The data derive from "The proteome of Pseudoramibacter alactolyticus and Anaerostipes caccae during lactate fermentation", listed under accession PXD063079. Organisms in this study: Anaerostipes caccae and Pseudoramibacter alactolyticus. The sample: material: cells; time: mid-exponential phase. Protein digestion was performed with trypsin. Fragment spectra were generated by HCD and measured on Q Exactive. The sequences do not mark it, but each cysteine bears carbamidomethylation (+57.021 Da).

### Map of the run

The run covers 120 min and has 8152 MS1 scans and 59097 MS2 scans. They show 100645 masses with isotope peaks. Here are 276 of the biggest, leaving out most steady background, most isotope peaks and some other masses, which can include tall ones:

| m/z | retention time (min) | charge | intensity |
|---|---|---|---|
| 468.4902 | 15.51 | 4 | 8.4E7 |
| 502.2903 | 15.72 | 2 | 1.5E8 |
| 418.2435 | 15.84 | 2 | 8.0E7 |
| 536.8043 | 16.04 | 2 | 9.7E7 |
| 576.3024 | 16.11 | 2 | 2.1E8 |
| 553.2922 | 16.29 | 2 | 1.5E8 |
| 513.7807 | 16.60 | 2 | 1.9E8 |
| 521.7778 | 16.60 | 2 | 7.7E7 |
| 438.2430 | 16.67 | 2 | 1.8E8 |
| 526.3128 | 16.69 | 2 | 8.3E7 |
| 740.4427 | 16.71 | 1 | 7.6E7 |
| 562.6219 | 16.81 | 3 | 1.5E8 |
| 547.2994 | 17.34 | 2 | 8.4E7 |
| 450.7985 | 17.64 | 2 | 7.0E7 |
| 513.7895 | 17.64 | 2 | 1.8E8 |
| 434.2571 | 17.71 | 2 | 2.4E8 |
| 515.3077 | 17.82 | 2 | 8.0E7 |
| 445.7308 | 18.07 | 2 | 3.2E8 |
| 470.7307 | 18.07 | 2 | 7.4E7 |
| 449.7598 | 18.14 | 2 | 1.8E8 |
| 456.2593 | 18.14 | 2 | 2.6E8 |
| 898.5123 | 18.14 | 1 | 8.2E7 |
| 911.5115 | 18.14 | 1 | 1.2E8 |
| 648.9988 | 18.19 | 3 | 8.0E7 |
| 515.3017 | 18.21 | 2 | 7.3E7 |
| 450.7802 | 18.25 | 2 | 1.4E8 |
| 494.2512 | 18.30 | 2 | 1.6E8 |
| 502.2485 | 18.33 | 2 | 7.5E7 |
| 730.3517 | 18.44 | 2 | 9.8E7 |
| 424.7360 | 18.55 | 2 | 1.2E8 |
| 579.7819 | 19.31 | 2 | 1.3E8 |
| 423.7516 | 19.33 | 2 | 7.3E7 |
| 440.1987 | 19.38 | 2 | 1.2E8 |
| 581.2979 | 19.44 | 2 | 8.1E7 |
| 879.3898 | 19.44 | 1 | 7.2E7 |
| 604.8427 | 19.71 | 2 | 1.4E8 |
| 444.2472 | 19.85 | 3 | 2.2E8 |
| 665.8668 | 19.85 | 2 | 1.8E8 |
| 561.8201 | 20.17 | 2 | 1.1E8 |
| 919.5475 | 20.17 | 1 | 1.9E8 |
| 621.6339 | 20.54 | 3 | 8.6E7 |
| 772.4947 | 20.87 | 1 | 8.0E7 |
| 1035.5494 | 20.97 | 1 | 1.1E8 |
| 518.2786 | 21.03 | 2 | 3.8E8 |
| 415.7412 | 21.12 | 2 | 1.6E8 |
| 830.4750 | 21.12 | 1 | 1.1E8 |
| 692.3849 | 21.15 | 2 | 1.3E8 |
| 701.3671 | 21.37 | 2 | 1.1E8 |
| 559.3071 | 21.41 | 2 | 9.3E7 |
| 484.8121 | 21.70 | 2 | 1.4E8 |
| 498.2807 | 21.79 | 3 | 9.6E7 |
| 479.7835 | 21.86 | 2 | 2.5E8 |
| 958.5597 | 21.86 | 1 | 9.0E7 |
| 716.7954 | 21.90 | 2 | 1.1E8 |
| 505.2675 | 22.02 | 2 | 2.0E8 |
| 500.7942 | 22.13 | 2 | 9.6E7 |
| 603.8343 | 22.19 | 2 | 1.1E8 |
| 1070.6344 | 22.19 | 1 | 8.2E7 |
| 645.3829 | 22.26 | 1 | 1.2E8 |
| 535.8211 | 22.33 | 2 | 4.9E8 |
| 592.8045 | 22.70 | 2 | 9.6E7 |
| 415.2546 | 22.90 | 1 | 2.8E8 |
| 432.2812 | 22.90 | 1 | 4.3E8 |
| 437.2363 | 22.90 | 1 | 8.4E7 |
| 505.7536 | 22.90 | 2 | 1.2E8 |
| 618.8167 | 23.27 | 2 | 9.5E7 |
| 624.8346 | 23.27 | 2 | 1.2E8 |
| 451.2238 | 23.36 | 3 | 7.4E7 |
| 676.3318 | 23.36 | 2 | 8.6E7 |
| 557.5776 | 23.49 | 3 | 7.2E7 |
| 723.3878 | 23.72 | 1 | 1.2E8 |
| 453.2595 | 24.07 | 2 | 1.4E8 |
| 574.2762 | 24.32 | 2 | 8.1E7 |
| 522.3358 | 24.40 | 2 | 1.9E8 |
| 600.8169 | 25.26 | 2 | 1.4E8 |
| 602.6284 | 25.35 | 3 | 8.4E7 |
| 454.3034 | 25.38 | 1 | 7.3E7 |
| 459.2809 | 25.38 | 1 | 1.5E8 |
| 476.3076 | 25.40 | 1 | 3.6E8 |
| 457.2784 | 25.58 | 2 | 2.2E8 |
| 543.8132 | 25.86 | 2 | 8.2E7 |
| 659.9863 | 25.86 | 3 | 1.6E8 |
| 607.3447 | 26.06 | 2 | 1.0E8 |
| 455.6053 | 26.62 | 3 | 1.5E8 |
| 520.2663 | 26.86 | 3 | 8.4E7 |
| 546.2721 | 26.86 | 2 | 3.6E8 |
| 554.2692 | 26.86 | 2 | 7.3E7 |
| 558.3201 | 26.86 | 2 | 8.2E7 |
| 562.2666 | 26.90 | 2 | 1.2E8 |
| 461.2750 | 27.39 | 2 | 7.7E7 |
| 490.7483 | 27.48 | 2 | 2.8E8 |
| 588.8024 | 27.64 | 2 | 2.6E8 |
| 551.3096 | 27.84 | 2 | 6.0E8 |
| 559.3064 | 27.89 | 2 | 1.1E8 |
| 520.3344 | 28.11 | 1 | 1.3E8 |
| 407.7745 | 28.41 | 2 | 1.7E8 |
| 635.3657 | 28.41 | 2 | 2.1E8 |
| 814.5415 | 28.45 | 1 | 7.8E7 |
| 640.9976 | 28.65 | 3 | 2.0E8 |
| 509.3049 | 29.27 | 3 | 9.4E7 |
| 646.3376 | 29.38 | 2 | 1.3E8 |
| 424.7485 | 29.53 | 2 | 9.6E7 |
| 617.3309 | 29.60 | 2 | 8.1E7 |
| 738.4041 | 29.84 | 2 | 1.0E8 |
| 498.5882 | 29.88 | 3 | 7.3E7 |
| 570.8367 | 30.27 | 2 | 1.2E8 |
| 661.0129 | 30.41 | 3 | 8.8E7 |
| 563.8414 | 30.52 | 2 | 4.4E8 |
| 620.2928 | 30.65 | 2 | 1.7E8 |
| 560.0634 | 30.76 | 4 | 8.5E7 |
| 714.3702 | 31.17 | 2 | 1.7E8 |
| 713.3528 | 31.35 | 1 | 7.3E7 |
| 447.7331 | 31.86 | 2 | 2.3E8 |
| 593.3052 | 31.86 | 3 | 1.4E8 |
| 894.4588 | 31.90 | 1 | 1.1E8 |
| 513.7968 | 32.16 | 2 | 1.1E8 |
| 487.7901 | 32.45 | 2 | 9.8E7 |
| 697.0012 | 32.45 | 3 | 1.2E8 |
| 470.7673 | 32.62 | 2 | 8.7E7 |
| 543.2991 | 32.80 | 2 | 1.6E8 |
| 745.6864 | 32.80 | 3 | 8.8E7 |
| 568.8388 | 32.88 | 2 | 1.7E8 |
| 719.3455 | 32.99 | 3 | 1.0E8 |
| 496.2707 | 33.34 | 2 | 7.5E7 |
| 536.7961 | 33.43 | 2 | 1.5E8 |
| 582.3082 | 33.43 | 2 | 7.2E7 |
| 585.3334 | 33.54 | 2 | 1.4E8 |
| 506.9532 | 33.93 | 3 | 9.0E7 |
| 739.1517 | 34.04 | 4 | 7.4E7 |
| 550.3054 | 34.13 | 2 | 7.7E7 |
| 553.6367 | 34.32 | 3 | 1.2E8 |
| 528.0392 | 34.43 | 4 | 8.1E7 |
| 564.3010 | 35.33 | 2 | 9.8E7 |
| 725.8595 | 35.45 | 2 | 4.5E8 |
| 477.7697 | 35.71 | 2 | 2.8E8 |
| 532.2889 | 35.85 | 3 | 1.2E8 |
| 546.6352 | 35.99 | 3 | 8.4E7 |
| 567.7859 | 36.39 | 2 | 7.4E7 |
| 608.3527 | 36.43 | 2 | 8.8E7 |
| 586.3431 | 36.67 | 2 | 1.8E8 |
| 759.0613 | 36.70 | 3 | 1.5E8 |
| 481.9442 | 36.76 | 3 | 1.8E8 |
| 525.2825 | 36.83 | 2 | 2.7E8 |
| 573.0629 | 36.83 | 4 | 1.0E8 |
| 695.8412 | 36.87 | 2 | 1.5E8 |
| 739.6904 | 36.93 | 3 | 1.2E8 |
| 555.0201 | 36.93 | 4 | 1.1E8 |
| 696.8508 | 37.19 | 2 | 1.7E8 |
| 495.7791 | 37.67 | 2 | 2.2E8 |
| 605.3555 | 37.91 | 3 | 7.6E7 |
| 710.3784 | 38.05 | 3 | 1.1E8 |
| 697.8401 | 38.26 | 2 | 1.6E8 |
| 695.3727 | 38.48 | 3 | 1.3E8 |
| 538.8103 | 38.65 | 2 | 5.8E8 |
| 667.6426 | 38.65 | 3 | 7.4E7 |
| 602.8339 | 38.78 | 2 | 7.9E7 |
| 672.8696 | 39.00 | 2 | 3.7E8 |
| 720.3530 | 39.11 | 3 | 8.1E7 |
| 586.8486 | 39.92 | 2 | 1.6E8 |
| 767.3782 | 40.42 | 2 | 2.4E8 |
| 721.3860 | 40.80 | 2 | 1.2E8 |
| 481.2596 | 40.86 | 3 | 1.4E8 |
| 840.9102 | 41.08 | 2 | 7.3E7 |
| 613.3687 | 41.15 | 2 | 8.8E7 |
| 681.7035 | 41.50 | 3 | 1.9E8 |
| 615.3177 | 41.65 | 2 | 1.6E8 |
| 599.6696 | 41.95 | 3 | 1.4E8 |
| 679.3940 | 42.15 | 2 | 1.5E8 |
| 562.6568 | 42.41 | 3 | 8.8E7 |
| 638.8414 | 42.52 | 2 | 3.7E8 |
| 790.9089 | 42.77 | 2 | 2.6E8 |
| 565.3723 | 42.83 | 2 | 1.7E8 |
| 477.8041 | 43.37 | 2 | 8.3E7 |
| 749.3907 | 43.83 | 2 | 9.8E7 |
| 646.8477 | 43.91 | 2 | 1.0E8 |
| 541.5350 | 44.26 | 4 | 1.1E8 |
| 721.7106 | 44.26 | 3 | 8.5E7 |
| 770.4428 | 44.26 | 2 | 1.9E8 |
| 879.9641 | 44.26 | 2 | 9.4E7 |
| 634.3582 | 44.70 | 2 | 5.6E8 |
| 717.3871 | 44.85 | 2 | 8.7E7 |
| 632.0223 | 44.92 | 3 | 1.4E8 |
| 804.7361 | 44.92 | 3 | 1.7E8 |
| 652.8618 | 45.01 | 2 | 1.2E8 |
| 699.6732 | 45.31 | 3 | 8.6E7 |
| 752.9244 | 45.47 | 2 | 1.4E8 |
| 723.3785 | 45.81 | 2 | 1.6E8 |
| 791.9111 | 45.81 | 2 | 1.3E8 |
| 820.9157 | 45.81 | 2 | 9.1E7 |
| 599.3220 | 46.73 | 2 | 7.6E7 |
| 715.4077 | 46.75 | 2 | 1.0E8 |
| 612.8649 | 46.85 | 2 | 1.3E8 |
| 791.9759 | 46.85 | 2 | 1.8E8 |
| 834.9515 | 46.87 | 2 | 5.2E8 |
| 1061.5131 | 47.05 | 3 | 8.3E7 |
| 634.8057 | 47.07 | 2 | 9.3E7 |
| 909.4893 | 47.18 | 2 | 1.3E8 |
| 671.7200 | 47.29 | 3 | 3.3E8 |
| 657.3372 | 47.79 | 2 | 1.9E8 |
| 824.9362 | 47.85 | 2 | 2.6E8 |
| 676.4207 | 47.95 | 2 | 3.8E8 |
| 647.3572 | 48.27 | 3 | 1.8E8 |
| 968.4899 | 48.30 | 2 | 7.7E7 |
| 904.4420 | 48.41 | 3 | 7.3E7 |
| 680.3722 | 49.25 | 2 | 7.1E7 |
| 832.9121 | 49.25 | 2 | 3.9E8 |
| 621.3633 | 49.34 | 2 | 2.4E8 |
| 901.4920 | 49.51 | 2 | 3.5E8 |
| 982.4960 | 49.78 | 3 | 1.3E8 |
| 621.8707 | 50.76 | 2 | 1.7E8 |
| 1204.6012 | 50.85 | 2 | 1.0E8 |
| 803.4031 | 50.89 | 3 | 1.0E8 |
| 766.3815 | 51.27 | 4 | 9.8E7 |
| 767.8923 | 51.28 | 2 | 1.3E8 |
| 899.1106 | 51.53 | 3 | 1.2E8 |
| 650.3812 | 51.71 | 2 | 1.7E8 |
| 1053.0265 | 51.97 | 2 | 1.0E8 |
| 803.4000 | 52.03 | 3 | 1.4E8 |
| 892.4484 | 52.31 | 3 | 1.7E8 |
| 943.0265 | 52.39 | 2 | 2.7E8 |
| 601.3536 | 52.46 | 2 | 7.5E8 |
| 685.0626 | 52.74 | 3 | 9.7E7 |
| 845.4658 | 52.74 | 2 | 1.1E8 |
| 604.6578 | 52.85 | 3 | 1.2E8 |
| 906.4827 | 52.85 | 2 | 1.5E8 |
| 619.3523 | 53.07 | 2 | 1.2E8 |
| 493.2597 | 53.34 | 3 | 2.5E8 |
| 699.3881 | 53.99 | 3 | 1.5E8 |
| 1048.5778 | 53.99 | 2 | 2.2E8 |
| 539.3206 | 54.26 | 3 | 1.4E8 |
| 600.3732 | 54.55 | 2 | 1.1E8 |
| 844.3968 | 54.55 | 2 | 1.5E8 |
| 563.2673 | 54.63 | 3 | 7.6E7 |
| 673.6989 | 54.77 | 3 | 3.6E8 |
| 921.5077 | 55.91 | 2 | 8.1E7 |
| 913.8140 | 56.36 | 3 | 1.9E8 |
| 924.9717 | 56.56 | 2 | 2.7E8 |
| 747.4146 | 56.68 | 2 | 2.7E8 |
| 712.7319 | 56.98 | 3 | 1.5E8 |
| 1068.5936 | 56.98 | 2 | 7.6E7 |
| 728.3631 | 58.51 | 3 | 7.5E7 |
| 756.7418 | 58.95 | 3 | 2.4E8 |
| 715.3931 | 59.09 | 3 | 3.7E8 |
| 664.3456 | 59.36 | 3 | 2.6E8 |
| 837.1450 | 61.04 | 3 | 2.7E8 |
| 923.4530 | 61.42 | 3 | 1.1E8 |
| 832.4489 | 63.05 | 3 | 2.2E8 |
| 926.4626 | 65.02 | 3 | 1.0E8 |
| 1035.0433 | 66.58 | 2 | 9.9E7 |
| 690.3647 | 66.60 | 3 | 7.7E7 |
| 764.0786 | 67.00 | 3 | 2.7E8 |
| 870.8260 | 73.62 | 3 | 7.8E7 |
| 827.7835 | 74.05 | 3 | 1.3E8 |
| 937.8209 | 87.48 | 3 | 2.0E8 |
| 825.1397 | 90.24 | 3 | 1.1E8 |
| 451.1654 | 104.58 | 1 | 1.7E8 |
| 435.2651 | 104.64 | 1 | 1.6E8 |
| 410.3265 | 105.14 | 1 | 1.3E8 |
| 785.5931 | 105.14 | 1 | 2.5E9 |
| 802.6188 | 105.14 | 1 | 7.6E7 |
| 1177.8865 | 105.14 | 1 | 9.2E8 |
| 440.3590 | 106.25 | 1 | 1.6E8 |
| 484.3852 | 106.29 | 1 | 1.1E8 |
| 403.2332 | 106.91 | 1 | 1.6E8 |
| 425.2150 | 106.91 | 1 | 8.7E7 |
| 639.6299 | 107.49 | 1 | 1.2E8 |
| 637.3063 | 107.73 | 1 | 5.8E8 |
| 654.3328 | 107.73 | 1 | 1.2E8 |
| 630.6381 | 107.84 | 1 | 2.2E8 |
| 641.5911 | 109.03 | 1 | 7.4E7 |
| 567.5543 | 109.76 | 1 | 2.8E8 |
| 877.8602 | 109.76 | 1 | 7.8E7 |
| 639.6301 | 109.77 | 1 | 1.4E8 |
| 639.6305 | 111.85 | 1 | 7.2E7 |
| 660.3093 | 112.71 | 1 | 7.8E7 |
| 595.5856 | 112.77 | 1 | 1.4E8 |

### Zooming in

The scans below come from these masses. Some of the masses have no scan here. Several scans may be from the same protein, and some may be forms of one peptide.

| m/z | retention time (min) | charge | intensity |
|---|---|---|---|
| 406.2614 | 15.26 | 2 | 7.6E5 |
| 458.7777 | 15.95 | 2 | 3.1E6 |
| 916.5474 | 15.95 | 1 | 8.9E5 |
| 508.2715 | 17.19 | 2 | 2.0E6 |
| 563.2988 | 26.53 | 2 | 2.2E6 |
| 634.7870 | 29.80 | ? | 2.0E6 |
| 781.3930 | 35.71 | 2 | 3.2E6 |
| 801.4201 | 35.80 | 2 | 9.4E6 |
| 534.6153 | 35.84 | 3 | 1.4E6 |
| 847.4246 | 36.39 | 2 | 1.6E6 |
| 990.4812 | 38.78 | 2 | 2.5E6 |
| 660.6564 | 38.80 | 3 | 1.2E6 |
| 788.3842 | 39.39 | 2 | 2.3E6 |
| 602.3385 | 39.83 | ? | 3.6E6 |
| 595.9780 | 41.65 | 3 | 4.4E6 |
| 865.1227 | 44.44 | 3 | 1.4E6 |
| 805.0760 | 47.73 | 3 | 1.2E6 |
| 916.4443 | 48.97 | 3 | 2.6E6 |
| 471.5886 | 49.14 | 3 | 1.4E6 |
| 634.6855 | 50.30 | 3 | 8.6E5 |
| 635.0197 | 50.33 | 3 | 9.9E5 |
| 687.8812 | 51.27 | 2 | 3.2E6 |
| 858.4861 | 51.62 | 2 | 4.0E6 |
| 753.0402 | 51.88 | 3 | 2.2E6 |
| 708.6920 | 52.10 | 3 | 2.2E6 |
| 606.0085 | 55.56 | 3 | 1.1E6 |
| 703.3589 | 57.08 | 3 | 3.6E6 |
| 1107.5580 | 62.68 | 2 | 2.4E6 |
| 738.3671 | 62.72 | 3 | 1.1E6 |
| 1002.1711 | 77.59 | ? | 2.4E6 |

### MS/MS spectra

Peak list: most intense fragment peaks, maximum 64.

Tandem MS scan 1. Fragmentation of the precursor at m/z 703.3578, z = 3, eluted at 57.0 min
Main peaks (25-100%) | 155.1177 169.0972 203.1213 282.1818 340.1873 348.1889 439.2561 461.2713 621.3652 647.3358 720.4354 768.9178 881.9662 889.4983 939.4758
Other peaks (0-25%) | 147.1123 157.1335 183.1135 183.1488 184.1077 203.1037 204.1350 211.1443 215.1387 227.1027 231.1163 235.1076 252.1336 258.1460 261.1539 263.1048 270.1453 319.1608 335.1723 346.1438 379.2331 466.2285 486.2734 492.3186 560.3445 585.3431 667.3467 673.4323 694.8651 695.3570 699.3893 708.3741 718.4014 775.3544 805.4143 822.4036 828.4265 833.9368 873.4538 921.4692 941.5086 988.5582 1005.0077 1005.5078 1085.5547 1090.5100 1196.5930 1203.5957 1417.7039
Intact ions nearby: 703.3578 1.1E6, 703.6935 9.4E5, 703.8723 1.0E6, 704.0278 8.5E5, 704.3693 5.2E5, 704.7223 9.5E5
Candidate peptides: {"VMDPETGFDKVTDLVLSGGK": "99%"}
From: Dihydroorotase (pyrC, B0MGI9, Anaerostipes caccae)
Ion assignments: 881.9662 = y17^2; 203.1213 = a2; 939.4758 = y18^2; 768.9178 = y15^2; 461.2713 = y5; 348.1889 = y4; 889.4983 = y9; 204.1350 = y2; 486.2734 = y10-NH3^2; 231.1163 = b2; 1005.5078 = y19^2 iso1; 147.1123 = y1; 261.1539 = y3; 346.1438 = b3; 988.5582 = y10; 873.4538 = y17-NH3^2; 718.4014 = y14^2; 1005.0077 = y19^2; 673.4323 = y7; 258.1460 = int LSG; 560.3445 = y6

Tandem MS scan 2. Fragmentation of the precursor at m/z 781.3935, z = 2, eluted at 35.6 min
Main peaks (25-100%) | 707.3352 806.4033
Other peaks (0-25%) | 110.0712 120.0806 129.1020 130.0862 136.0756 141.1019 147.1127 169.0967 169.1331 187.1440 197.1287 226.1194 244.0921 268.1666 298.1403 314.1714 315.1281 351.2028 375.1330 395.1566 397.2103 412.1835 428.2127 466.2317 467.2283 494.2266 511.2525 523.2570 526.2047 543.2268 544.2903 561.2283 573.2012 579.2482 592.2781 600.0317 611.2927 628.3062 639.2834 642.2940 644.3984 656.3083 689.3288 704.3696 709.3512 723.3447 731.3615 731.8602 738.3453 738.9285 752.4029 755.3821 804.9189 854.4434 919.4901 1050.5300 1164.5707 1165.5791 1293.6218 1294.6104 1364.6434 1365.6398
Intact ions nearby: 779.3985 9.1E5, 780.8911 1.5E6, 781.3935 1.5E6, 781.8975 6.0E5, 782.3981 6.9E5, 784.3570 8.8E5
Candidate peptides: {"VPAENMIVPSGDGFK at M+1": "99%"}
From: Acyl-CoA dehydrogenase, C-terminal domain protein (ANACAC_03497, B0MIP2, Anaerostipes caccae)
Ion assignments: 707.3352 = y7; 806.4033 = y8; 919.4901 = y9; 656.3083 = int PAENMI; 197.1287 = b2; 298.1403 = int PAE; 731.8602 = y14^2 iso1; 755.3821 = b7; 169.0967 = int PA; 543.2268 = int PAENM; 1165.5791 = y11 iso1; 169.1331 = a2; 129.1020 = y1-H2O; 120.0806 = Imm-F; 1365.6398 = y13 iso1; 1050.5300 = y10; 1164.5707 = y11; 351.2028 = y3; 397.2103 = b4; 412.1835 = int PAEN; 689.3288 = y7-H2O; 642.2940 = b6; 1364.6434 = y13; 147.1127 = y1; 268.1666 = b3; 141.1019 = int PA-CO; 731.3615 = y14^2; 738.3453 = b7-NH3; 854.4434 = b8; 511.2525 = b5; 375.1330 = int ENM; 494.2266 = b5-NH3; 1293.6218 = y12; 523.2570 = y5; 466.2317 = y4; 561.2283 = int PSGDGF; 244.0921 = int EN; 315.1281 = int AEN; 130.0862 = y1-NH3; 592.2781 = y6-H2O

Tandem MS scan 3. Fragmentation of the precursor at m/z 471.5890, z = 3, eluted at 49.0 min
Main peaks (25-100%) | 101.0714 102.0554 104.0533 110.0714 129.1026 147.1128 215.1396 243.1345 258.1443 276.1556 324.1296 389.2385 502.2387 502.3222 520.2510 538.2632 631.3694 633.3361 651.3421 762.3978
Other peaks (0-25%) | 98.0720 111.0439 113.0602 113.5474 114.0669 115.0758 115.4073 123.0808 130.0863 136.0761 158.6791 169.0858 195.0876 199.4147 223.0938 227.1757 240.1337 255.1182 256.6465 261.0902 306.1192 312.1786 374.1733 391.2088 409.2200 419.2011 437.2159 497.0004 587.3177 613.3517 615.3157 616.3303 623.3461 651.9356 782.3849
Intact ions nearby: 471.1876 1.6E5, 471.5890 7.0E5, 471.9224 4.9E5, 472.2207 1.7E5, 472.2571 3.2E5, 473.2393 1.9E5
Candidate peptides: {"EGHLTLMELLEK": "99%"}
From: Dihydroorotase (pyrC, B0MGI9, Anaerostipes caccae)
Ion assignments: 104.0533 = Imm-M; 631.3694 = y5; 520.2510 = b5-H2O; 633.3361 = b6-H2O; 258.1443 = y2-H2O; 389.2385 = y3; 502.3222 = y4; 243.1345 = int EL; 147.1128 = y1; 276.1556 = y2; 110.0714 = Imm-H; 129.1026 = y1-H2O; 762.3978 = y6; 538.2632 = b5; 102.0554 = a1; 215.1396 = int LT; 324.1296 = b3; 651.3421 = b6; 261.0902 = int ME; 306.1192 = b3-H2O; 613.3517 = y5-H2O; 374.1733 = int LME; 419.2011 = b4-H2O; 130.0863 = y1-NH3; 227.1757 = int LL; 782.3849 = b7; 437.2159 = b4; 409.2200 = a4; 623.3461 = a6; 195.0876 = int GH

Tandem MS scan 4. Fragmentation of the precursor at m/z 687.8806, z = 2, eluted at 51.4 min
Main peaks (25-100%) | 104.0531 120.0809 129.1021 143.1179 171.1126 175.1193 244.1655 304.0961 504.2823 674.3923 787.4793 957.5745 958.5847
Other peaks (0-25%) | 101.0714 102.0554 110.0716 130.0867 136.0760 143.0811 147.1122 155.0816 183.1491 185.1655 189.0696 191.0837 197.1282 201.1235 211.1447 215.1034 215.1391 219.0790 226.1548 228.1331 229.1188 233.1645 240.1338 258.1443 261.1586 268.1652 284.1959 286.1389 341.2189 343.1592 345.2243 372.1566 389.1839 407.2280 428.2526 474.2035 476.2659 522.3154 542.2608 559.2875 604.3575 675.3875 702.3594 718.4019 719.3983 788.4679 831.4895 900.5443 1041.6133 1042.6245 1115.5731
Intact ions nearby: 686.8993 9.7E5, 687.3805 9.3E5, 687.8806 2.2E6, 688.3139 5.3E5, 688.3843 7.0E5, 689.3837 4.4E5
Candidate peptides: {"MGDLGLIGLPYPK at M+1": "99%"}
From: Acyl-CoA dehydrogenase, C-terminal domain protein (ANACAC_03497, B0MIP2, Anaerostipes caccae)
Ion assignments: 304.0961 = b3; 244.1655 = y2; 104.0531 = Imm-M; 504.2823 = y4; 143.1179 = int LG-CO; 674.3923 = y6; 129.1021 = y1-H2O; 958.5847 = y9 iso1; 957.5745 = y9; 787.4793 = y7; 171.1126 = int LG; 183.1491 = int LP-CO; 147.1122 = y1; 136.0760 = Imm-Y; 189.0696 = b2; 211.1447 = int LP; 201.1235 = int DL-CO; 286.1389 = int GDL; 900.5443 = y8; 226.1548 = y2-H2O; 268.1652 = int GLP; 130.0867 = y1-NH3; 343.1592 = int GDLG; 341.2189 = int GLIG; 284.1959 = int LGL; 229.1188 = int DL; 474.2035 = b5; 407.2280 = y3

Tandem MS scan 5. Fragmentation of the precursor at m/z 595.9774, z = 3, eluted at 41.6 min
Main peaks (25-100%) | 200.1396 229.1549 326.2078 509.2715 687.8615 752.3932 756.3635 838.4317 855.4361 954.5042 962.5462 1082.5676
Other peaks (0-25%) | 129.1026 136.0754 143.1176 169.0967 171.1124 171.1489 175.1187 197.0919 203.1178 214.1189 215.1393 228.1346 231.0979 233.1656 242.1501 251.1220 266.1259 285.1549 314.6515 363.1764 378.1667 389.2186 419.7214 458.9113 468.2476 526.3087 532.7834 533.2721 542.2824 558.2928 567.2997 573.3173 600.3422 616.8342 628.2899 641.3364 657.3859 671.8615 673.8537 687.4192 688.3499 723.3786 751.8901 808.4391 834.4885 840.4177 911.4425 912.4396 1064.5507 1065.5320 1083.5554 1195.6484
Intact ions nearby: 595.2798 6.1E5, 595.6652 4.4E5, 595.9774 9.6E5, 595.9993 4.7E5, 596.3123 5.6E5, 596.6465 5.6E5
Candidate peptides: {"VNTEFIQVVDDHTIR": "99%"}
From: Diaminopimelate epimerase (dapF, B0ME98, Anaerostipes caccae)
Ion assignments: 855.4361 = y7; 954.5042 = y8; 1082.5676 = y9; 756.3635 = y6; 214.1189 = b2; 533.2721 = y9-NH3^2; 526.3087 = y4; 1065.5320 = y9-NH3; 641.3364 = y5; 378.1667 = int TEF; 1195.6484 = y10; 175.1187 = y1; 389.2186 = int FIQ; 671.8615 = y11^2; 197.0919 = b2-NH3; 1064.5507 = y9-H2O; 532.7834 = y9-H2O^2

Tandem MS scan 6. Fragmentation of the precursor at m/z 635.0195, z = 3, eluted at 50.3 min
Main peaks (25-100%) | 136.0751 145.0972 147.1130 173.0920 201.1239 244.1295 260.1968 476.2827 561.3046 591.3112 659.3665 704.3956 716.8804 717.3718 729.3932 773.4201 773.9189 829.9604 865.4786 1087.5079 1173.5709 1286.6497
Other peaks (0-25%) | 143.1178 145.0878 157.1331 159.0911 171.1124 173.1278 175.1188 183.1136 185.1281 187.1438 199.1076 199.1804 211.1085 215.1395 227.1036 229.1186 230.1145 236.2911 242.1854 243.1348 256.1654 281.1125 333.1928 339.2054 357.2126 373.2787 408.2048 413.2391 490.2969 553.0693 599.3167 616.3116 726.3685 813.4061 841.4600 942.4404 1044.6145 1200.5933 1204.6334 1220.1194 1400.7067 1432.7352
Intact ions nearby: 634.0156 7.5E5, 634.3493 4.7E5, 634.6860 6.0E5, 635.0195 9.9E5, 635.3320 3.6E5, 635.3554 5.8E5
Candidate peptides: {"TAALIDICLSRDEALLK at M+1": "99%"}
From: CRISPR-associated endoribonuclease Cas6 (cas6, B0M919, Anaerostipes caccae)
Ion assignments: 173.0920 = b2; 145.0972 = a2; 244.1295 = b3; 773.9189 = y13^2 iso1; 773.4201 = y13^2; 260.1968 = y2; 147.1130 = y1; 659.3665 = y11^2; 716.8804 = y12^2; 829.9604 = y14^2; 865.4786 = y15^2; 201.1239 = int LS; 185.1281 = int AL; 157.1331 = int AL-CO; 1204.6334 = y10; 413.2391 = int ALID; 1432.7352 = y12; 229.1186 = int ID; 1044.6145 = y9; 813.4061 = b15-NH3^2; 187.1438 = y3^2; 242.1854 = y2-H2O; 599.3167 = b11-NH3^2; 339.2054 = b4-H2O; 373.2787 = y3; 357.2126 = b4; 173.1278 = int LS-CO; 256.1654 = int AAL; 183.1136 = int LS-H2O

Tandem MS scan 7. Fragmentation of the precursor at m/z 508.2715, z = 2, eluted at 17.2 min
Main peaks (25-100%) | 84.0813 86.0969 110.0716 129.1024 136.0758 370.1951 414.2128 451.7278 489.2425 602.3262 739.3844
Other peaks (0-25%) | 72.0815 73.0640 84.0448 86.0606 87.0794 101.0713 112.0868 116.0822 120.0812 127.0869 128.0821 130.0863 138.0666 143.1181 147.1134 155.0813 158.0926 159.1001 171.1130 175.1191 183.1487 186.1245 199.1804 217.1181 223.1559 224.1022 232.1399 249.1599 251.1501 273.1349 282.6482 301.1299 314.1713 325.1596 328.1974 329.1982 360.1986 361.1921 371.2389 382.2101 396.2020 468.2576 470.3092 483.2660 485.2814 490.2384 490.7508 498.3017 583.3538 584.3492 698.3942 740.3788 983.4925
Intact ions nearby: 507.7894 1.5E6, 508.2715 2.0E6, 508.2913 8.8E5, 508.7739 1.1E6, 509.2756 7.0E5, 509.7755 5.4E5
Candidate peptides: {"LYHLEQGR": "99%"}
From: Dihydroorotase (pyrC, B0MGI9, Anaerostipes caccae)
Ion assignments: 370.1951 = y6^2; 602.3262 = y5; 110.0716 = Imm-H; 86.0969 = Imm-L/I; 739.3844 = y6; 136.0758 = Imm-Y; 489.2425 = y4; 414.2128 = b3; 451.7278 = y7^2; 249.1599 = a2; 251.1501 = int HL; 223.1559 = int HL-CO; 175.1191 = y1; 360.1986 = y3; 301.1299 = int YH; 101.0713 = Imm-Q; 273.1349 = int YH-CO; 396.2020 = b3-H2O; 232.1399 = y2; 84.0448 = Imm-E-H2O; 158.0926 = y1-NH3; 112.0868 = Imm-R-NH3; 361.1921 = y6-H2O^2

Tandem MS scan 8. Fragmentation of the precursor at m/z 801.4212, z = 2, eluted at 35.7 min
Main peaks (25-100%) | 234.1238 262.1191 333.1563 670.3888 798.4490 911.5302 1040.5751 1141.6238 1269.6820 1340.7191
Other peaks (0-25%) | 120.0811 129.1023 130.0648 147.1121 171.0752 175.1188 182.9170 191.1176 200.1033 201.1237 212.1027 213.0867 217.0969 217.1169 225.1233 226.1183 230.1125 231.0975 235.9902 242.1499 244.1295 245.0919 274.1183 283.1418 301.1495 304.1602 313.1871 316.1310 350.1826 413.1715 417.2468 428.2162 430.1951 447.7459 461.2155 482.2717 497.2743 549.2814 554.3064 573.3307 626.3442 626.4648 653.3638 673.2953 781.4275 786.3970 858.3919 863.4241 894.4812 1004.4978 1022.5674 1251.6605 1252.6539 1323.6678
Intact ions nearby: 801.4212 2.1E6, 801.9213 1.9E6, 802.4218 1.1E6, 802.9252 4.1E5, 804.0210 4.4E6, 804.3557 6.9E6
Candidate peptides: {"NFAQTELQPGVLER": "99%"}
From: Acyl-CoA dehydrogenase, C-terminal domain protein (ANACAC_03497, B0MIP2, Anaerostipes caccae)
Ion assignments: 670.3888 = y6; 1141.6238 = y10; 234.1238 = a2; 262.1191 = b2; 911.5302 = y8; 333.1563 = b3; 1269.6820 = y11; 798.4490 = y7; 1040.5751 = y9; 1340.7191 = y12; 120.0811 = Imm-F; 653.3638 = y6-NH3; 175.1188 = y1; 417.2468 = y3; 1252.6539 = y11-NH3; 1251.6605 = y11-H2O; 316.1310 = b3-NH3; 1022.5674 = y9-H2O; 673.2953 = b6-H2O; 781.4275 = y7-NH3; 200.1033 = int AQ; 245.0919 = b2-NH3; 461.2155 = b4; 283.1418 = int QPG; 301.1495 = int AQT; 626.3442 = y11-H2O^2; 304.1602 = y2; 230.1125 = int QT; 231.0975 = int TE; 430.1951 = int AQTE; 573.3307 = y5; 212.1027 = int QT-H2O; 213.0867 = int TE-H2O; 226.1183 = int QP; 242.1499 = int LQ

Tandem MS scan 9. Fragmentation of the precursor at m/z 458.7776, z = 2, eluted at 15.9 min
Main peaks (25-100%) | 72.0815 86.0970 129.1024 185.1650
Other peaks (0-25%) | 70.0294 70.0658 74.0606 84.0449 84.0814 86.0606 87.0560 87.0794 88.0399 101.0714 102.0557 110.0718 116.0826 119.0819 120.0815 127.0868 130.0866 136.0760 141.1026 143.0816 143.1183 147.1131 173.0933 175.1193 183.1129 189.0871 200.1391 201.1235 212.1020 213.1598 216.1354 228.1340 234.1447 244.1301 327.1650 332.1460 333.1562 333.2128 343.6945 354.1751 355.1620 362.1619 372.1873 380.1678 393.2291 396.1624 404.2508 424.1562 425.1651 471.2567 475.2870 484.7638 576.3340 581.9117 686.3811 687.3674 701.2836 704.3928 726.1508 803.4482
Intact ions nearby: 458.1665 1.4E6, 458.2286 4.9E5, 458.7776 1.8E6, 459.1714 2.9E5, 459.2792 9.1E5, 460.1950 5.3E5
Candidate peptides: {"LVQTAAVSK": "99%"}
From: Dihydroorotase (pyrC, B0MGI9, Anaerostipes caccae)
Ion assignments: 86.0970 = Imm-L/I; 185.1650 = a2; 72.0815 = Imm-V; 129.1024 = y1-H2O; 704.3928 = y7; 84.0814 = Imm-K-NH3; 101.0714 = Imm-Q; 234.1447 = y2; 576.3340 = y6; 687.3674 = y7-NH3; 213.1598 = b2; 343.6945 = y7-H2O^2; 200.1391 = int VQ-CO; 147.1131 = y1; 333.2128 = y3; 686.3811 = y7-H2O; 84.0449 = Imm-Q-NH3; 372.1873 = int QTAA; 228.1340 = int VQ; 475.2870 = y5; 74.0606 = Imm-T; 130.0866 = y1-NH3; 244.1301 = int TAA; 404.2508 = y4; 173.0933 = int TA; 143.0816 = int AA; 393.2291 = y8-H2O^2; 216.1354 = y2-H2O

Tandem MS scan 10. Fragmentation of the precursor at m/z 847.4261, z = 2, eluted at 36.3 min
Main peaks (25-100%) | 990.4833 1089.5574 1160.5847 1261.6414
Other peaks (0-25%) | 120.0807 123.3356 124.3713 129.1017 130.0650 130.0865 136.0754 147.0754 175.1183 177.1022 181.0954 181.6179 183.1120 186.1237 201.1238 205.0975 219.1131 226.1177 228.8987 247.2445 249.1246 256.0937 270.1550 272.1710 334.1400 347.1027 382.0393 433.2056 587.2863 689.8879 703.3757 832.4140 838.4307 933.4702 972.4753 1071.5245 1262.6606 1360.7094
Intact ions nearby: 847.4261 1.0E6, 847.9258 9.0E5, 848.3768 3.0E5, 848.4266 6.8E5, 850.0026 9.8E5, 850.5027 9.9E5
Candidate peptides: {"GFEVTAVGTEANETLR": "99%"}
From: PTS system glucitol/sorbitol-specific IIA component (ANACAC_02587, B0MG77, Anaerostipes caccae)
Ion assignments: 990.4833 = y9; 1261.6414 = y12; 1089.5574 = y10; 1160.5847 = y11; 334.1400 = b3; 933.4702 = y8; 177.1022 = a2; 205.0975 = b2; 120.0807 = Imm-F; 587.2863 = b6-H2O; 838.4307 = prec-H2O^2; 201.1238 = int VT; 703.3757 = y6; 1360.7094 = y13; 832.4140 = y7; 972.4753 = y9-H2O; 183.1120 = int VT-H2O; 175.1183 = y1; 433.2056 = b4

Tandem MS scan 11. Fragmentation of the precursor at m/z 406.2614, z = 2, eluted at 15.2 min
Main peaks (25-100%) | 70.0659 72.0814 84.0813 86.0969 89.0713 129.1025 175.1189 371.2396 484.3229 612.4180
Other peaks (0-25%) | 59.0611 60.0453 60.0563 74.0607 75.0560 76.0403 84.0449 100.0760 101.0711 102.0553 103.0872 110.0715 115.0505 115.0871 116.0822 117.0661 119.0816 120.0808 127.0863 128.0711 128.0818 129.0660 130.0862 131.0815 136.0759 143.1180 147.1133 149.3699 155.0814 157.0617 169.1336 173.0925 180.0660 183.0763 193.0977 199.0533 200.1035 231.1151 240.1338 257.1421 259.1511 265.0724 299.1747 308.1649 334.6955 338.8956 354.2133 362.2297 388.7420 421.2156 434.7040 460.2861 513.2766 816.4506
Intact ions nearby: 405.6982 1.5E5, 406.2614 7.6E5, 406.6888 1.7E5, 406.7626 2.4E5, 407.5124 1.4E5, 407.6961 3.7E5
Candidate peptides: {"AQKLPVR": "70%"}
From: Dihydroorotase (pyrC, B0MGI9, Anaerostipes caccae), if the peptide is right
Ion assignments: 84.0813 = Imm-K-NH3; 86.0969 = Imm-L/I; 175.1189 = y1; 612.4180 = y5; 371.2396 = y3; 72.0814 = Imm-V; 70.0659 = Imm-P; 484.3229 = y4; 200.1035 = b2; 84.0449 = Imm-Q-NH3; 183.0763 = b2-NH3; 101.0711 = Imm-Q; 362.2297 = y6-NH3^2; 354.2133 = y3-NH3

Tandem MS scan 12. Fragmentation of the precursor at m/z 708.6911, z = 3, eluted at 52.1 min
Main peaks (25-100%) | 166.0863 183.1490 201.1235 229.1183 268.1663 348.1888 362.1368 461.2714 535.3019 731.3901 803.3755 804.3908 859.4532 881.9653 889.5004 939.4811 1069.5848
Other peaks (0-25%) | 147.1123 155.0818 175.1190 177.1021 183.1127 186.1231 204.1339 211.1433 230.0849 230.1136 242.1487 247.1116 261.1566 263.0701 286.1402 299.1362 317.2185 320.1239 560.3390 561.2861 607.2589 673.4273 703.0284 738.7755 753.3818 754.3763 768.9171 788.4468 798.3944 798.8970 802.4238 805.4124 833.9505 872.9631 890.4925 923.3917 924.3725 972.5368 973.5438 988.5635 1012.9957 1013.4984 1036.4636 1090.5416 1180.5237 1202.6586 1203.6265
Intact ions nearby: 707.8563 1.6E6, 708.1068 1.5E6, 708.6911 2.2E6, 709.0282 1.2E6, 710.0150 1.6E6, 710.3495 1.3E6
Compared with scan 1, the neutral mass is about 16.00 Da heavier. Recurring here: scan 1's y5, y6, y7, y9, y10, y15^2, y17^2 and y18^2. Moved by the same mass, divided by the ion's charge: scan 1's b2 to 247.1116, b3 to 362.1368, y19^2 to 1012.9957.
Candidate peptides: {"VM[Oxidation]DPETGFDKVTDLVLSGGK": "99%"}
From: Dihydroorotase (pyrC, B0MGI9, Anaerostipes caccae)
Ion assignments: 881.9653 = y17^2; 166.0863 = y4-NH3^2; 939.4811 = y18^2; 889.5004 = y9; 461.2714 = y5; 348.1888 = y4; 362.1368 = b3; 768.9171 = y15^2; 183.1127 = b2-CH4SO; 988.5635 = y10; 247.1116 = b2; 261.1566 = y3; 186.1231 = y2-H2O; 320.1239 = int GFD; 1013.4984 = y19^2 iso1; 673.4273 = y7; 872.9631 = y17-H2O^2; 204.1339 = y2; 560.3390 = y6; 147.1123 = y1; 788.4468 = y8; 1012.9957 = y19^2

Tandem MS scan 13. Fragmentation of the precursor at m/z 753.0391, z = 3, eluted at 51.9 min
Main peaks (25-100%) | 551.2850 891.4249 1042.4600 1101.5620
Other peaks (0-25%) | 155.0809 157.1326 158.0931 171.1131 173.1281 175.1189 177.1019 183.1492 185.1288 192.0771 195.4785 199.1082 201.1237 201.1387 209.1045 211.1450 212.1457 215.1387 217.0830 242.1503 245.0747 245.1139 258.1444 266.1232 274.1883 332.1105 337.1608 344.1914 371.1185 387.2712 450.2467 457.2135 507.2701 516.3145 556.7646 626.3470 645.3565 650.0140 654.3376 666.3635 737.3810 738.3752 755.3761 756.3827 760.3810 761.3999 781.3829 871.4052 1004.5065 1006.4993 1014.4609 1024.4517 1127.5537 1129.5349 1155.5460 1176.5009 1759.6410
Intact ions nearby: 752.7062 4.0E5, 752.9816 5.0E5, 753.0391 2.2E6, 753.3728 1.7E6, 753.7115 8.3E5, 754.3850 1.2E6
Candidate peptides: {"AHGALGFTDDGLPLMDEEIVR at M+1": "99%"}
From: Dihydroorotase (pyrC, B0MGI9, Anaerostipes caccae)
Ion assignments: 1101.5620 = y9; 891.4249 = y7; 1042.4600 = b11; 551.2850 = y9^2; 1155.5460 = b12; 183.1492 = int LP-CO; 760.3810 = y6; 1004.5065 = y8; 645.3565 = y5; 211.1450 = int LP; 654.3376 = b7; 1127.5537 = a12; 450.2467 = b5; 507.2701 = b6; 175.1189 = y1; 387.2712 = y3; 516.3145 = y4; 1024.4517 = b11-H2O; 1014.4609 = a11; 266.1232 = b3; 337.1608 = b4; 217.0830 = int TD; 756.3827 = b8 iso1; 457.2135 = int PLMD; 755.3761 = b8; 157.1326 = int AL-CO; 737.3810 = b8-H2O; 242.1503 = int GAL; 185.1288 = int AL; 274.1883 = y2; 332.1105 = int TDD; 209.1045 = b2; 212.1457 = int LP iso1; 245.0747 = int DE; 171.1131 = int LG; 158.0931 = y1-NH3

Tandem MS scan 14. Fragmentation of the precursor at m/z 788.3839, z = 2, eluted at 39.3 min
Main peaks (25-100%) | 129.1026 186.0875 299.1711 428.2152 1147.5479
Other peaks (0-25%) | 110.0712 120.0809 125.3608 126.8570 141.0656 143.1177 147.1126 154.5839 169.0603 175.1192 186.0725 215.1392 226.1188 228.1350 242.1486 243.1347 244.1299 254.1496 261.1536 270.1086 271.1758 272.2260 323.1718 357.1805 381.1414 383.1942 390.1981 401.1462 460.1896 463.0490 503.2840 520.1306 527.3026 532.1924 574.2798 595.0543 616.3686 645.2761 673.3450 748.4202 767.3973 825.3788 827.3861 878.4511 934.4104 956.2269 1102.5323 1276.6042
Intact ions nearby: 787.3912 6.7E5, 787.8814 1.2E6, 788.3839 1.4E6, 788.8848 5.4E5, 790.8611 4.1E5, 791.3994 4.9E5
Candidate peptides: {"ANIEPGDMMLINEK at M+1": "98%"}
From: PTS system glucitol/sorbitol-specific IIA component (ANACAC_02587, B0MG77, Anaerostipes caccae)
Ion assignments: 186.0875 = b2; 1147.5479 = y10; 299.1711 = b3; 129.1026 = y1-H2O; 428.2152 = b4; 645.2761 = int PGDMML; 390.1981 = y3; 243.1347 = int IE; 169.0603 = b2-NH3; 574.2798 = y10^2; 503.2840 = y4; 878.4511 = y7; 270.1086 = int PGD; 1276.6042 = y11; 616.3686 = y5; 532.1924 = int PGDMM; 147.1126 = y1; 271.1758 = a3; 357.1805 = int NIE; 215.1392 = int IE-CO; 228.1350 = int NI

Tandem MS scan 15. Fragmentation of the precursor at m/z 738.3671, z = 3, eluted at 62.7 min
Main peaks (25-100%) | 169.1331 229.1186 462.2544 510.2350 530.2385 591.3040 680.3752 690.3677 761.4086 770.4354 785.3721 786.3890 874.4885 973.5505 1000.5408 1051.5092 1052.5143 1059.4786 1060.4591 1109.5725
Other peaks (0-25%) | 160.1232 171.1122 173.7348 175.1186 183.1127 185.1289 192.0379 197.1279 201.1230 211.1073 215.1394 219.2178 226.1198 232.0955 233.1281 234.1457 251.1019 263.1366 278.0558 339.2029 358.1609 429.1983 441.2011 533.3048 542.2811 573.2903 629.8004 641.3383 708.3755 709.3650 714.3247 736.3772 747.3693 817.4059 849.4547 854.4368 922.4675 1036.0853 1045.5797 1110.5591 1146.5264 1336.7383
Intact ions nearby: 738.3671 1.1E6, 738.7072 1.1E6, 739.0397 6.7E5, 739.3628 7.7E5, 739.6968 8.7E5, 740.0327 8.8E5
Candidate peptides: {"EVGGQGADYLSYVLAVEEVSK": "90%"}
From: Acyl-CoA dehydrogenase, C-terminal domain protein (ANACAC_03497, B0MIP2, Anaerostipes caccae)
Ion assignments: 761.4086 = y7; 874.4885 = y8; 690.3677 = y6; 1059.4786 = b11-H2O; 973.5505 = y9; 591.3040 = y5; 229.1186 = b2; 462.2544 = y4; 1060.4591 = b11-NH3; 510.2350 = b6-H2O; 201.1230 = a2; 573.2903 = y5-H2O; 1336.7383 = y12; 429.1983 = int AVEE; 234.1457 = y2; 358.1609 = int VEE; 211.1073 = b2-H2O

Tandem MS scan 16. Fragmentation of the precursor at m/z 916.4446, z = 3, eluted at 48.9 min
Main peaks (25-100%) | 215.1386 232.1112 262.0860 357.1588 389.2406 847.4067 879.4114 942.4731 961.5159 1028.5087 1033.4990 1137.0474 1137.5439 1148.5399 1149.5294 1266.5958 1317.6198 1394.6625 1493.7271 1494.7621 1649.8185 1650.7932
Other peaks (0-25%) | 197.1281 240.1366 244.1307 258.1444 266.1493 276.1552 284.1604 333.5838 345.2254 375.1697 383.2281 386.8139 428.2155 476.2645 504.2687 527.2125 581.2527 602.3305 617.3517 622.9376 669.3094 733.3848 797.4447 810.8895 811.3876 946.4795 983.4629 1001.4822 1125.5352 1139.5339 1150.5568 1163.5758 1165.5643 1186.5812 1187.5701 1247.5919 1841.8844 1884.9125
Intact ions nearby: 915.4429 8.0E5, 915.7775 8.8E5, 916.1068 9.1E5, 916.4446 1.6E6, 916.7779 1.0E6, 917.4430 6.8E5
Candidate peptides: {"ITCVSMGNPHGVVFVDSVDDLDIEK at M+1": "98%"}
From: Diaminopimelate epimerase (dapF, B0ME98, Anaerostipes caccae)
Ion assignments: 1137.5439 = y21^2 iso1; 357.1588 = b3-H2O; 1137.0474 = y21^2; 1033.4990 = y9; 1493.7271 = y13; 1394.6625 = y12; 847.4067 = y7; 942.4731 = y17^2; 1266.5958 = y23^2; 1148.5399 = y10; 215.1386 = b2; 262.0860 = int TC; 1649.8185 = y15; 389.2406 = y3; 1186.5812 = y22^2; 258.1444 = y2-H2O; 504.2687 = y4; 375.1697 = b3; 617.3517 = y5; 946.4795 = y8; 1247.5919 = y11; 276.1552 = y2; 197.1281 = b2-H2O

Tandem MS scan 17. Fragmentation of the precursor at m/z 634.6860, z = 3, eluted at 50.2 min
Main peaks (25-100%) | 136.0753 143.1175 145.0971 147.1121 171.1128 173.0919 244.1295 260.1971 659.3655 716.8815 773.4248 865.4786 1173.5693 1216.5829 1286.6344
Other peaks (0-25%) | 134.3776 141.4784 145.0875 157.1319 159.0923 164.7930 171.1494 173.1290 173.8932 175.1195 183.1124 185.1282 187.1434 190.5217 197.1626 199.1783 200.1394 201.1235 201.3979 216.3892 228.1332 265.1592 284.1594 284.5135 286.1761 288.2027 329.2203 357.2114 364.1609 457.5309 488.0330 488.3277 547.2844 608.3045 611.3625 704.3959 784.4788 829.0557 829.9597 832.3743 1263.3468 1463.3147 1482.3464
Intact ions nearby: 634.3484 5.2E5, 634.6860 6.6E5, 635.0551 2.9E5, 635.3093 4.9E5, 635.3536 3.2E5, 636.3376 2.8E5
Candidate peptides: {"TAALIDICLSRDEALLK": "99%"}
From: CRISPR-associated endoribonuclease Cas6 (cas6, B0M919, Anaerostipes caccae)
Ion assignments: 173.0919 = b2; 145.0971 = a2; 773.4248 = y13^2; 716.8815 = y12^2; 244.1295 = b3; 865.4786 = y15^2; 147.1121 = y1; 260.1971 = y2; 659.3655 = y11^2; 187.1434 = y3^2; 201.1235 = int LS; 829.9597 = y14^2; 329.2203 = a4; 185.1282 = int AL; 173.1290 = int LS-CO; 183.1124 = int LS-H2O; 357.2114 = b4; 157.1319 = int AL-CO

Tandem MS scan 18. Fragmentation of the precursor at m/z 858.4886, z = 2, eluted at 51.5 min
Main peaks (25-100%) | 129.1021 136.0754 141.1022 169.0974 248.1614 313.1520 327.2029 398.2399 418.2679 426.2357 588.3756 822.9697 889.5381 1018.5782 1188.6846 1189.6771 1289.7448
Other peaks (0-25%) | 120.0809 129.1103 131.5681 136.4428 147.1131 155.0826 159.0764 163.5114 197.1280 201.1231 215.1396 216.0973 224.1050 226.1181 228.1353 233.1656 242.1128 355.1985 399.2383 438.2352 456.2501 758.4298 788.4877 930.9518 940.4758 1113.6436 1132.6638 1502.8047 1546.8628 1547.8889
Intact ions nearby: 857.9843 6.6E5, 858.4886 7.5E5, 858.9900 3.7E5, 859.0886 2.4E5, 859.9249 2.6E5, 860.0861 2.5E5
Candidate peptides: {"APSGITGLETSLGLGITK at M+1": "99%"}
From: Dihydroorotase (pyrC, B0MGI9, Anaerostipes caccae)
Ion assignments: 1289.7448 = y13; 398.2399 = a5; 1188.6846 = y12; 129.1021 = y1-H2O; 1018.5782 = y10; 313.1520 = b4; 426.2357 = b5; 141.1022 = a2; 418.2679 = y4; 588.3756 = y6; 248.1614 = y2; 169.0974 = b2; 889.5381 = y9; 201.1231 = int SL; 355.1985 = int PSGI; 197.1280 = int IT-H2O; 1546.8628 = y16; 215.1396 = int IT; 788.4877 = y8; 242.1128 = int PSG; 1113.6436 = y11-H2O; 456.2501 = int PSGIT; 228.1353 = a3; 159.0764 = int TG; 224.1050 = int PSG-H2O; 147.1131 = y1

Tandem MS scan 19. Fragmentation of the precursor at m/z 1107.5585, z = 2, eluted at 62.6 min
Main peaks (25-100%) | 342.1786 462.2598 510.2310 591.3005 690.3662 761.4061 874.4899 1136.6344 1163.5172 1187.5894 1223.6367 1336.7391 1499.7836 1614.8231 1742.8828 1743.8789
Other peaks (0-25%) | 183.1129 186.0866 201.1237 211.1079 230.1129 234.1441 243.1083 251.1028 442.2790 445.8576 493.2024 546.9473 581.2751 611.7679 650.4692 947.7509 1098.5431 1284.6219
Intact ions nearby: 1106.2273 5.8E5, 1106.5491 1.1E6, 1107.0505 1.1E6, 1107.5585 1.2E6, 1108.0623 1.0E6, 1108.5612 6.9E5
Candidate peptides: {"EVGGQGADYLSYVLAVEEVSK at M+1": "99%"}
From: Acyl-CoA dehydrogenase, C-terminal domain protein (ANACAC_03497, B0MIP2, Anaerostipes caccae)
Ion assignments: 1223.6367 = y11; 874.4899 = y8; 761.4061 = y7; 1743.8789 = y16 iso1; 690.3662 = y6; 1336.7391 = y12; 1136.6344 = y10; 1742.8828 = y16; 591.3005 = y5; 1499.7836 = y13; 510.2310 = b6-H2O; 1614.8231 = y14; 342.1786 = int VGGQ; 462.2598 = y4; 581.2751 = b7-H2O; 1098.5431 = prec-NH3^2; 201.1237 = a2; 211.1079 = b2-H2O; 251.1028 = int SY; 243.1083 = int GGQ; 234.1441 = y2; 186.0866 = int GQ

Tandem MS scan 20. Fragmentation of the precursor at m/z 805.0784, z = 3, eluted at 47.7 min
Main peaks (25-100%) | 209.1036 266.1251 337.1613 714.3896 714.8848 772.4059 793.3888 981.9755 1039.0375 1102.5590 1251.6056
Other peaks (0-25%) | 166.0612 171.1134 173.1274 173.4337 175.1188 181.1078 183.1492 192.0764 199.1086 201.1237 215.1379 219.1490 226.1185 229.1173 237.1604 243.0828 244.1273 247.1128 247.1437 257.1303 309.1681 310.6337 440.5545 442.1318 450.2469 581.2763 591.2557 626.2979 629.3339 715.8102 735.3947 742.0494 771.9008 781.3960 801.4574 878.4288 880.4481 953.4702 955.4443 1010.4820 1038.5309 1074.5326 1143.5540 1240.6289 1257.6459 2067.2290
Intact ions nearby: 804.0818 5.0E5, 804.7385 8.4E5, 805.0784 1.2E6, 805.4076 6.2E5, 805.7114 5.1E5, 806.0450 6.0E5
Candidate peptides: {"AHGALGFTDDGLPLMDEEIVRR at M+1": "90%"}
From: Dihydroorotase (pyrC, B0MGI9, Anaerostipes caccae)
Ion assignments: 1102.5590 = y20^2; 209.1036 = b2; 981.9755 = y17^2; 714.8848 = y12^2 iso1; 714.3896 = y12^2; 1039.0375 = y18^2 iso1; 337.1613 = b4; 266.1251 = b3; 772.4059 = y13^2 iso1; 175.1188 = y1; 953.4702 = y16^2; 801.4574 = y6; 1038.5309 = y18^2; 629.3339 = y10^2; 1240.6289 = y10-NH3; 1257.6459 = y10; 171.1134 = int LG; 181.1078 = a2; 771.9008 = y13^2; 450.2469 = b5; 309.1681 = a4

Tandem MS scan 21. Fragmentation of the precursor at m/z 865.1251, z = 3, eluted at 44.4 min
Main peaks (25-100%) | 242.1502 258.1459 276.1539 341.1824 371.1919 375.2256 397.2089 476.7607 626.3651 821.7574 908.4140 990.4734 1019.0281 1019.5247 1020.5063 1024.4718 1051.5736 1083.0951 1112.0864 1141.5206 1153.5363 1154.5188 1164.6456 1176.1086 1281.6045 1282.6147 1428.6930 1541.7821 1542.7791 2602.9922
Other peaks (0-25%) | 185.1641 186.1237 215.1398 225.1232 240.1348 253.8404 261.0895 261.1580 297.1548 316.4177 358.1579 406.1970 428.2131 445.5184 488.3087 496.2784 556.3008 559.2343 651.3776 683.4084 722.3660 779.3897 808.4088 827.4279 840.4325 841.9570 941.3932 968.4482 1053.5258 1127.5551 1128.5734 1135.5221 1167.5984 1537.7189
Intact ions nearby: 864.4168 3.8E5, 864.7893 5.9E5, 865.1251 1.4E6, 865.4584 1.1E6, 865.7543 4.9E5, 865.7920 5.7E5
Candidate peptides: {"IQEGKPADLVLFKEDEEYIVEK at M+1": "99%"}
From: Dihydroorotase (pyrC, B0MGI9, Anaerostipes caccae)
Ion assignments: 1019.5247 = y17^2 iso1; 242.1502 = b2; 1019.0281 = y17^2; 1153.5363 = y9; 375.2256 = y3; 1176.1086 = y20^2; 1428.6930 = y11; 1051.5736 = b10; 258.1459 = y2-H2O; 276.1539 = y2; 1282.6147 = y10 iso1; 1542.7791 = y12 iso1; 1164.6456 = b11; 1281.6045 = y10; 397.2089 = int PADL; 371.1919 = b3; 476.7607 = b9^2; 1024.4718 = y8; 1541.7821 = y12; 496.2784 = int PADLV; 1167.5984 = y20-NH3^2; 1135.5221 = y9-H2O; 651.3776 = y5; 186.1237 = int GK; 428.2131 = b4; 556.3008 = b5; 261.1580 = int LF; 225.1232 = b2-NH3; 406.1970 = int EYI; 488.3087 = y4

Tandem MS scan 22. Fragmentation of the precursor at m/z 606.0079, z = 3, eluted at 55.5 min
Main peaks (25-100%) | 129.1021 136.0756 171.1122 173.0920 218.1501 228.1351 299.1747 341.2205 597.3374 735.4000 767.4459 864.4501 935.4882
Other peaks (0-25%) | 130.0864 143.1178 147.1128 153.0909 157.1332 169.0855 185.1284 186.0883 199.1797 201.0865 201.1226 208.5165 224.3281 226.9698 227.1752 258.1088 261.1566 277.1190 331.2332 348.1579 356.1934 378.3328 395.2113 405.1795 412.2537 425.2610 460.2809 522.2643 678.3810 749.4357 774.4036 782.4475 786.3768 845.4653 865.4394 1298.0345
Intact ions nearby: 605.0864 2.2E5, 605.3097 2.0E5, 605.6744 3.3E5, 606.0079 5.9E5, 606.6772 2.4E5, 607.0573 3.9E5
Candidate peptides: {"IGVAAQGLGIAEGAFEIAK at M+1": "99%"}
From: Acyl-CoA dehydrogenase, C-terminal domain protein (ANACAC_03497, B0MIP2, Anaerostipes caccae)
Ion assignments: 735.4000 = y7; 935.4882 = y9; 864.4501 = y8; 129.1021 = y1-H2O; 767.4459 = b9; 597.3374 = b7; 218.1501 = y2; 341.2205 = b4; 173.0920 = int AE-CO; 171.1122 = b2; 228.1351 = int GVA; 331.2332 = y3; 143.1178 = a2; 749.4357 = b9-H2O; 460.2809 = y4; 201.0865 = int AE; 412.2537 = b5; 356.1934 = int QGLG; 157.1332 = int IA-CO; 258.1088 = int AEG; 678.3810 = y6; 277.1190 = int FE; 147.1128 = y1; 201.1226 = y2-NH3; 185.1284 = int IA; 348.1579 = int AFE; 405.1795 = int EGAF; 130.0864 = y1-NH3; 186.0883 = int QG

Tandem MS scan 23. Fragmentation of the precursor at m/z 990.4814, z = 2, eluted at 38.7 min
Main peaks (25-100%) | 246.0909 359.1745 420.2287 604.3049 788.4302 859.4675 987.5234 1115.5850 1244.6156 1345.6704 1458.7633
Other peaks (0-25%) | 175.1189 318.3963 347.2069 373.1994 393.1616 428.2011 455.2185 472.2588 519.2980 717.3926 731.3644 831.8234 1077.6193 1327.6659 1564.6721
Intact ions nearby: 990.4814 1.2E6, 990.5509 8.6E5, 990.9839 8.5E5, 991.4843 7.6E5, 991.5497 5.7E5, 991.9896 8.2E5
Candidate peptides: {"MNFELTEQQAAIQETAR": "99%"}
From: Acyl-CoA dehydrogenase, C-terminal domain protein (ANACAC_03497, B0MIP2, Anaerostipes caccae)
Ion assignments: 1345.6704 = y12; 246.0909 = b2; 1115.5850 = y10; 788.4302 = y7; 859.4675 = y8; 987.5234 = y9; 1244.6156 = y11; 604.3049 = y5; 1458.7633 = y13; 393.1616 = b3; 1327.6659 = y12-H2O; 717.3926 = y6; 347.2069 = y3; 175.1189 = y1

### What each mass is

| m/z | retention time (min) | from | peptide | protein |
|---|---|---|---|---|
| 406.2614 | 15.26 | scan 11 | AQKLPVR (uncertain) | pyrC, if the peptide is right |
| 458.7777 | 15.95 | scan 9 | LVQTAAVSK | pyrC |
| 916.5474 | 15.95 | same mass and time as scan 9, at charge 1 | LVQTAAVSK | pyrC |
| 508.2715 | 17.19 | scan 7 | LYHLEQGR | pyrC |
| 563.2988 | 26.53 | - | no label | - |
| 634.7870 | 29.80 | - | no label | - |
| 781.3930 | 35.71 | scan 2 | VPAENMIVPSGDGFK at M+1 | Acyl-CoA dehydrogenase, C-terminal domain protein (B0MIP2) |
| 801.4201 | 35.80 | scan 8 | NFAQTELQPGVLER | Acyl-CoA dehydrogenase, C-terminal domain protein (B0MIP2) |
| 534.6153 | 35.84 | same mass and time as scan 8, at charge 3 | NFAQTELQPGVLER | Acyl-CoA dehydrogenase, C-terminal domain protein (B0MIP2) |
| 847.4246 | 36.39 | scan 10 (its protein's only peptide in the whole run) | GFEVTAVGTEANETLR | PTS system glucitol/sorbitol-specific IIA component (B0MG77) (rests on one peptide) |
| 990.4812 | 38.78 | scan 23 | MNFELTEQQAAIQETAR | Acyl-CoA dehydrogenase, C-terminal domain protein (B0MIP2) |
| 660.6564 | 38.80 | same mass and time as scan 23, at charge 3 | MNFELTEQQAAIQETAR | Acyl-CoA dehydrogenase, C-terminal domain protein (B0MIP2) |
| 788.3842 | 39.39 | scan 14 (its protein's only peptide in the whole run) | ANIEPGDMMLINEK at M+1 | PTS system glucitol/sorbitol-specific IIA component (B0MG77) (rests on one peptide) |
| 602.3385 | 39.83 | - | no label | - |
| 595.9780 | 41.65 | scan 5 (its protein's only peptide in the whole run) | VNTEFIQVVDDHTIR | dapF (rests on one peptide) |
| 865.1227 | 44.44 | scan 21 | IQEGKPADLVLFKEDEEYIVEK at M+1 | pyrC |
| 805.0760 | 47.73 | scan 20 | AHGALGFTDDGLPLMDEEIVRR at M+1 | pyrC |
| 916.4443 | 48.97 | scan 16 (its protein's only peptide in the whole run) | ITCVSMGNPHGVVFVDSVDDLDIEK at M+1 | dapF (rests on one peptide) |
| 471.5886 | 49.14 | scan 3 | EGHLTLMELLEK | pyrC |
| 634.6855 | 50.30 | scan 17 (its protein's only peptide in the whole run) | TAALIDICLSRDEALLK | cas6 (rests on one peptide) |
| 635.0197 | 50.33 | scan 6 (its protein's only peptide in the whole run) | TAALIDICLSRDEALLK at M+1 | cas6 (rests on one peptide) |
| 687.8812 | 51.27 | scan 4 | MGDLGLIGLPYPK at M+1 | Acyl-CoA dehydrogenase, C-terminal domain protein (B0MIP2) |
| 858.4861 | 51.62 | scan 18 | APSGITGLETSLGLGITK at M+1 | pyrC |
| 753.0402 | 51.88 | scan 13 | AHGALGFTDDGLPLMDEEIVR at M+1 | pyrC |
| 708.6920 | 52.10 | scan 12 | VM[Oxidation]DPETGFDKVTDLVLSGGK | pyrC |
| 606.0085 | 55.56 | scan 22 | IGVAAQGLGIAEGAFEIAK at M+1 | Acyl-CoA dehydrogenase, C-terminal domain protein (B0MIP2) |
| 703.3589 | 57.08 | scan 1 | VMDPETGFDKVTDLVLSGGK | pyrC |
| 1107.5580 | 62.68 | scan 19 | EVGGQGADYLSYVLAVEEVSK at M+1 | Acyl-CoA dehydrogenase, C-terminal domain protein (B0MIP2) |
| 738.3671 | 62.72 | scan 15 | EVGGQGADYLSYVLAVEEVSK | Acyl-CoA dehydrogenase, C-terminal domain protein (B0MIP2) |
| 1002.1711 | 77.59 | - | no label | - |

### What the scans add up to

- Scans 1, 3, 7, 9, 12, 13, 18, 20 and 21: 8 peptides of Dihydroorotase (pyrC, B0MGI9, Anaerostipes caccae). These scans cover residues 9-28, 118-126, 141-162, 319-336, 340-351 and 359-388 of its 422 residues. Scan 11 may belong here too.
- Scans 2, 4, 8, 15, 19, 22 and 23: 6 peptides of Acyl-CoA dehydrogenase, C-terminal domain protein (ANACAC_03497, B0MIP2, Anaerostipes caccae). These scans cover residues 1-31, 45-78, 220-234 and 245-263 of its 380 residues.
- Scans 5 and 16: 2 peptides of Diaminopimelate epimerase (dapF, B0ME98, Anaerostipes caccae). These scans cover residues 161-185 and 200-214 of its 285 residues.
- Scans 10 and 14: 2 peptides of PTS system glucitol/sorbitol-specific IIA component (ANACAC_02587, B0MG77, Anaerostipes caccae). These scans cover residues 51-80 of its 125 residues.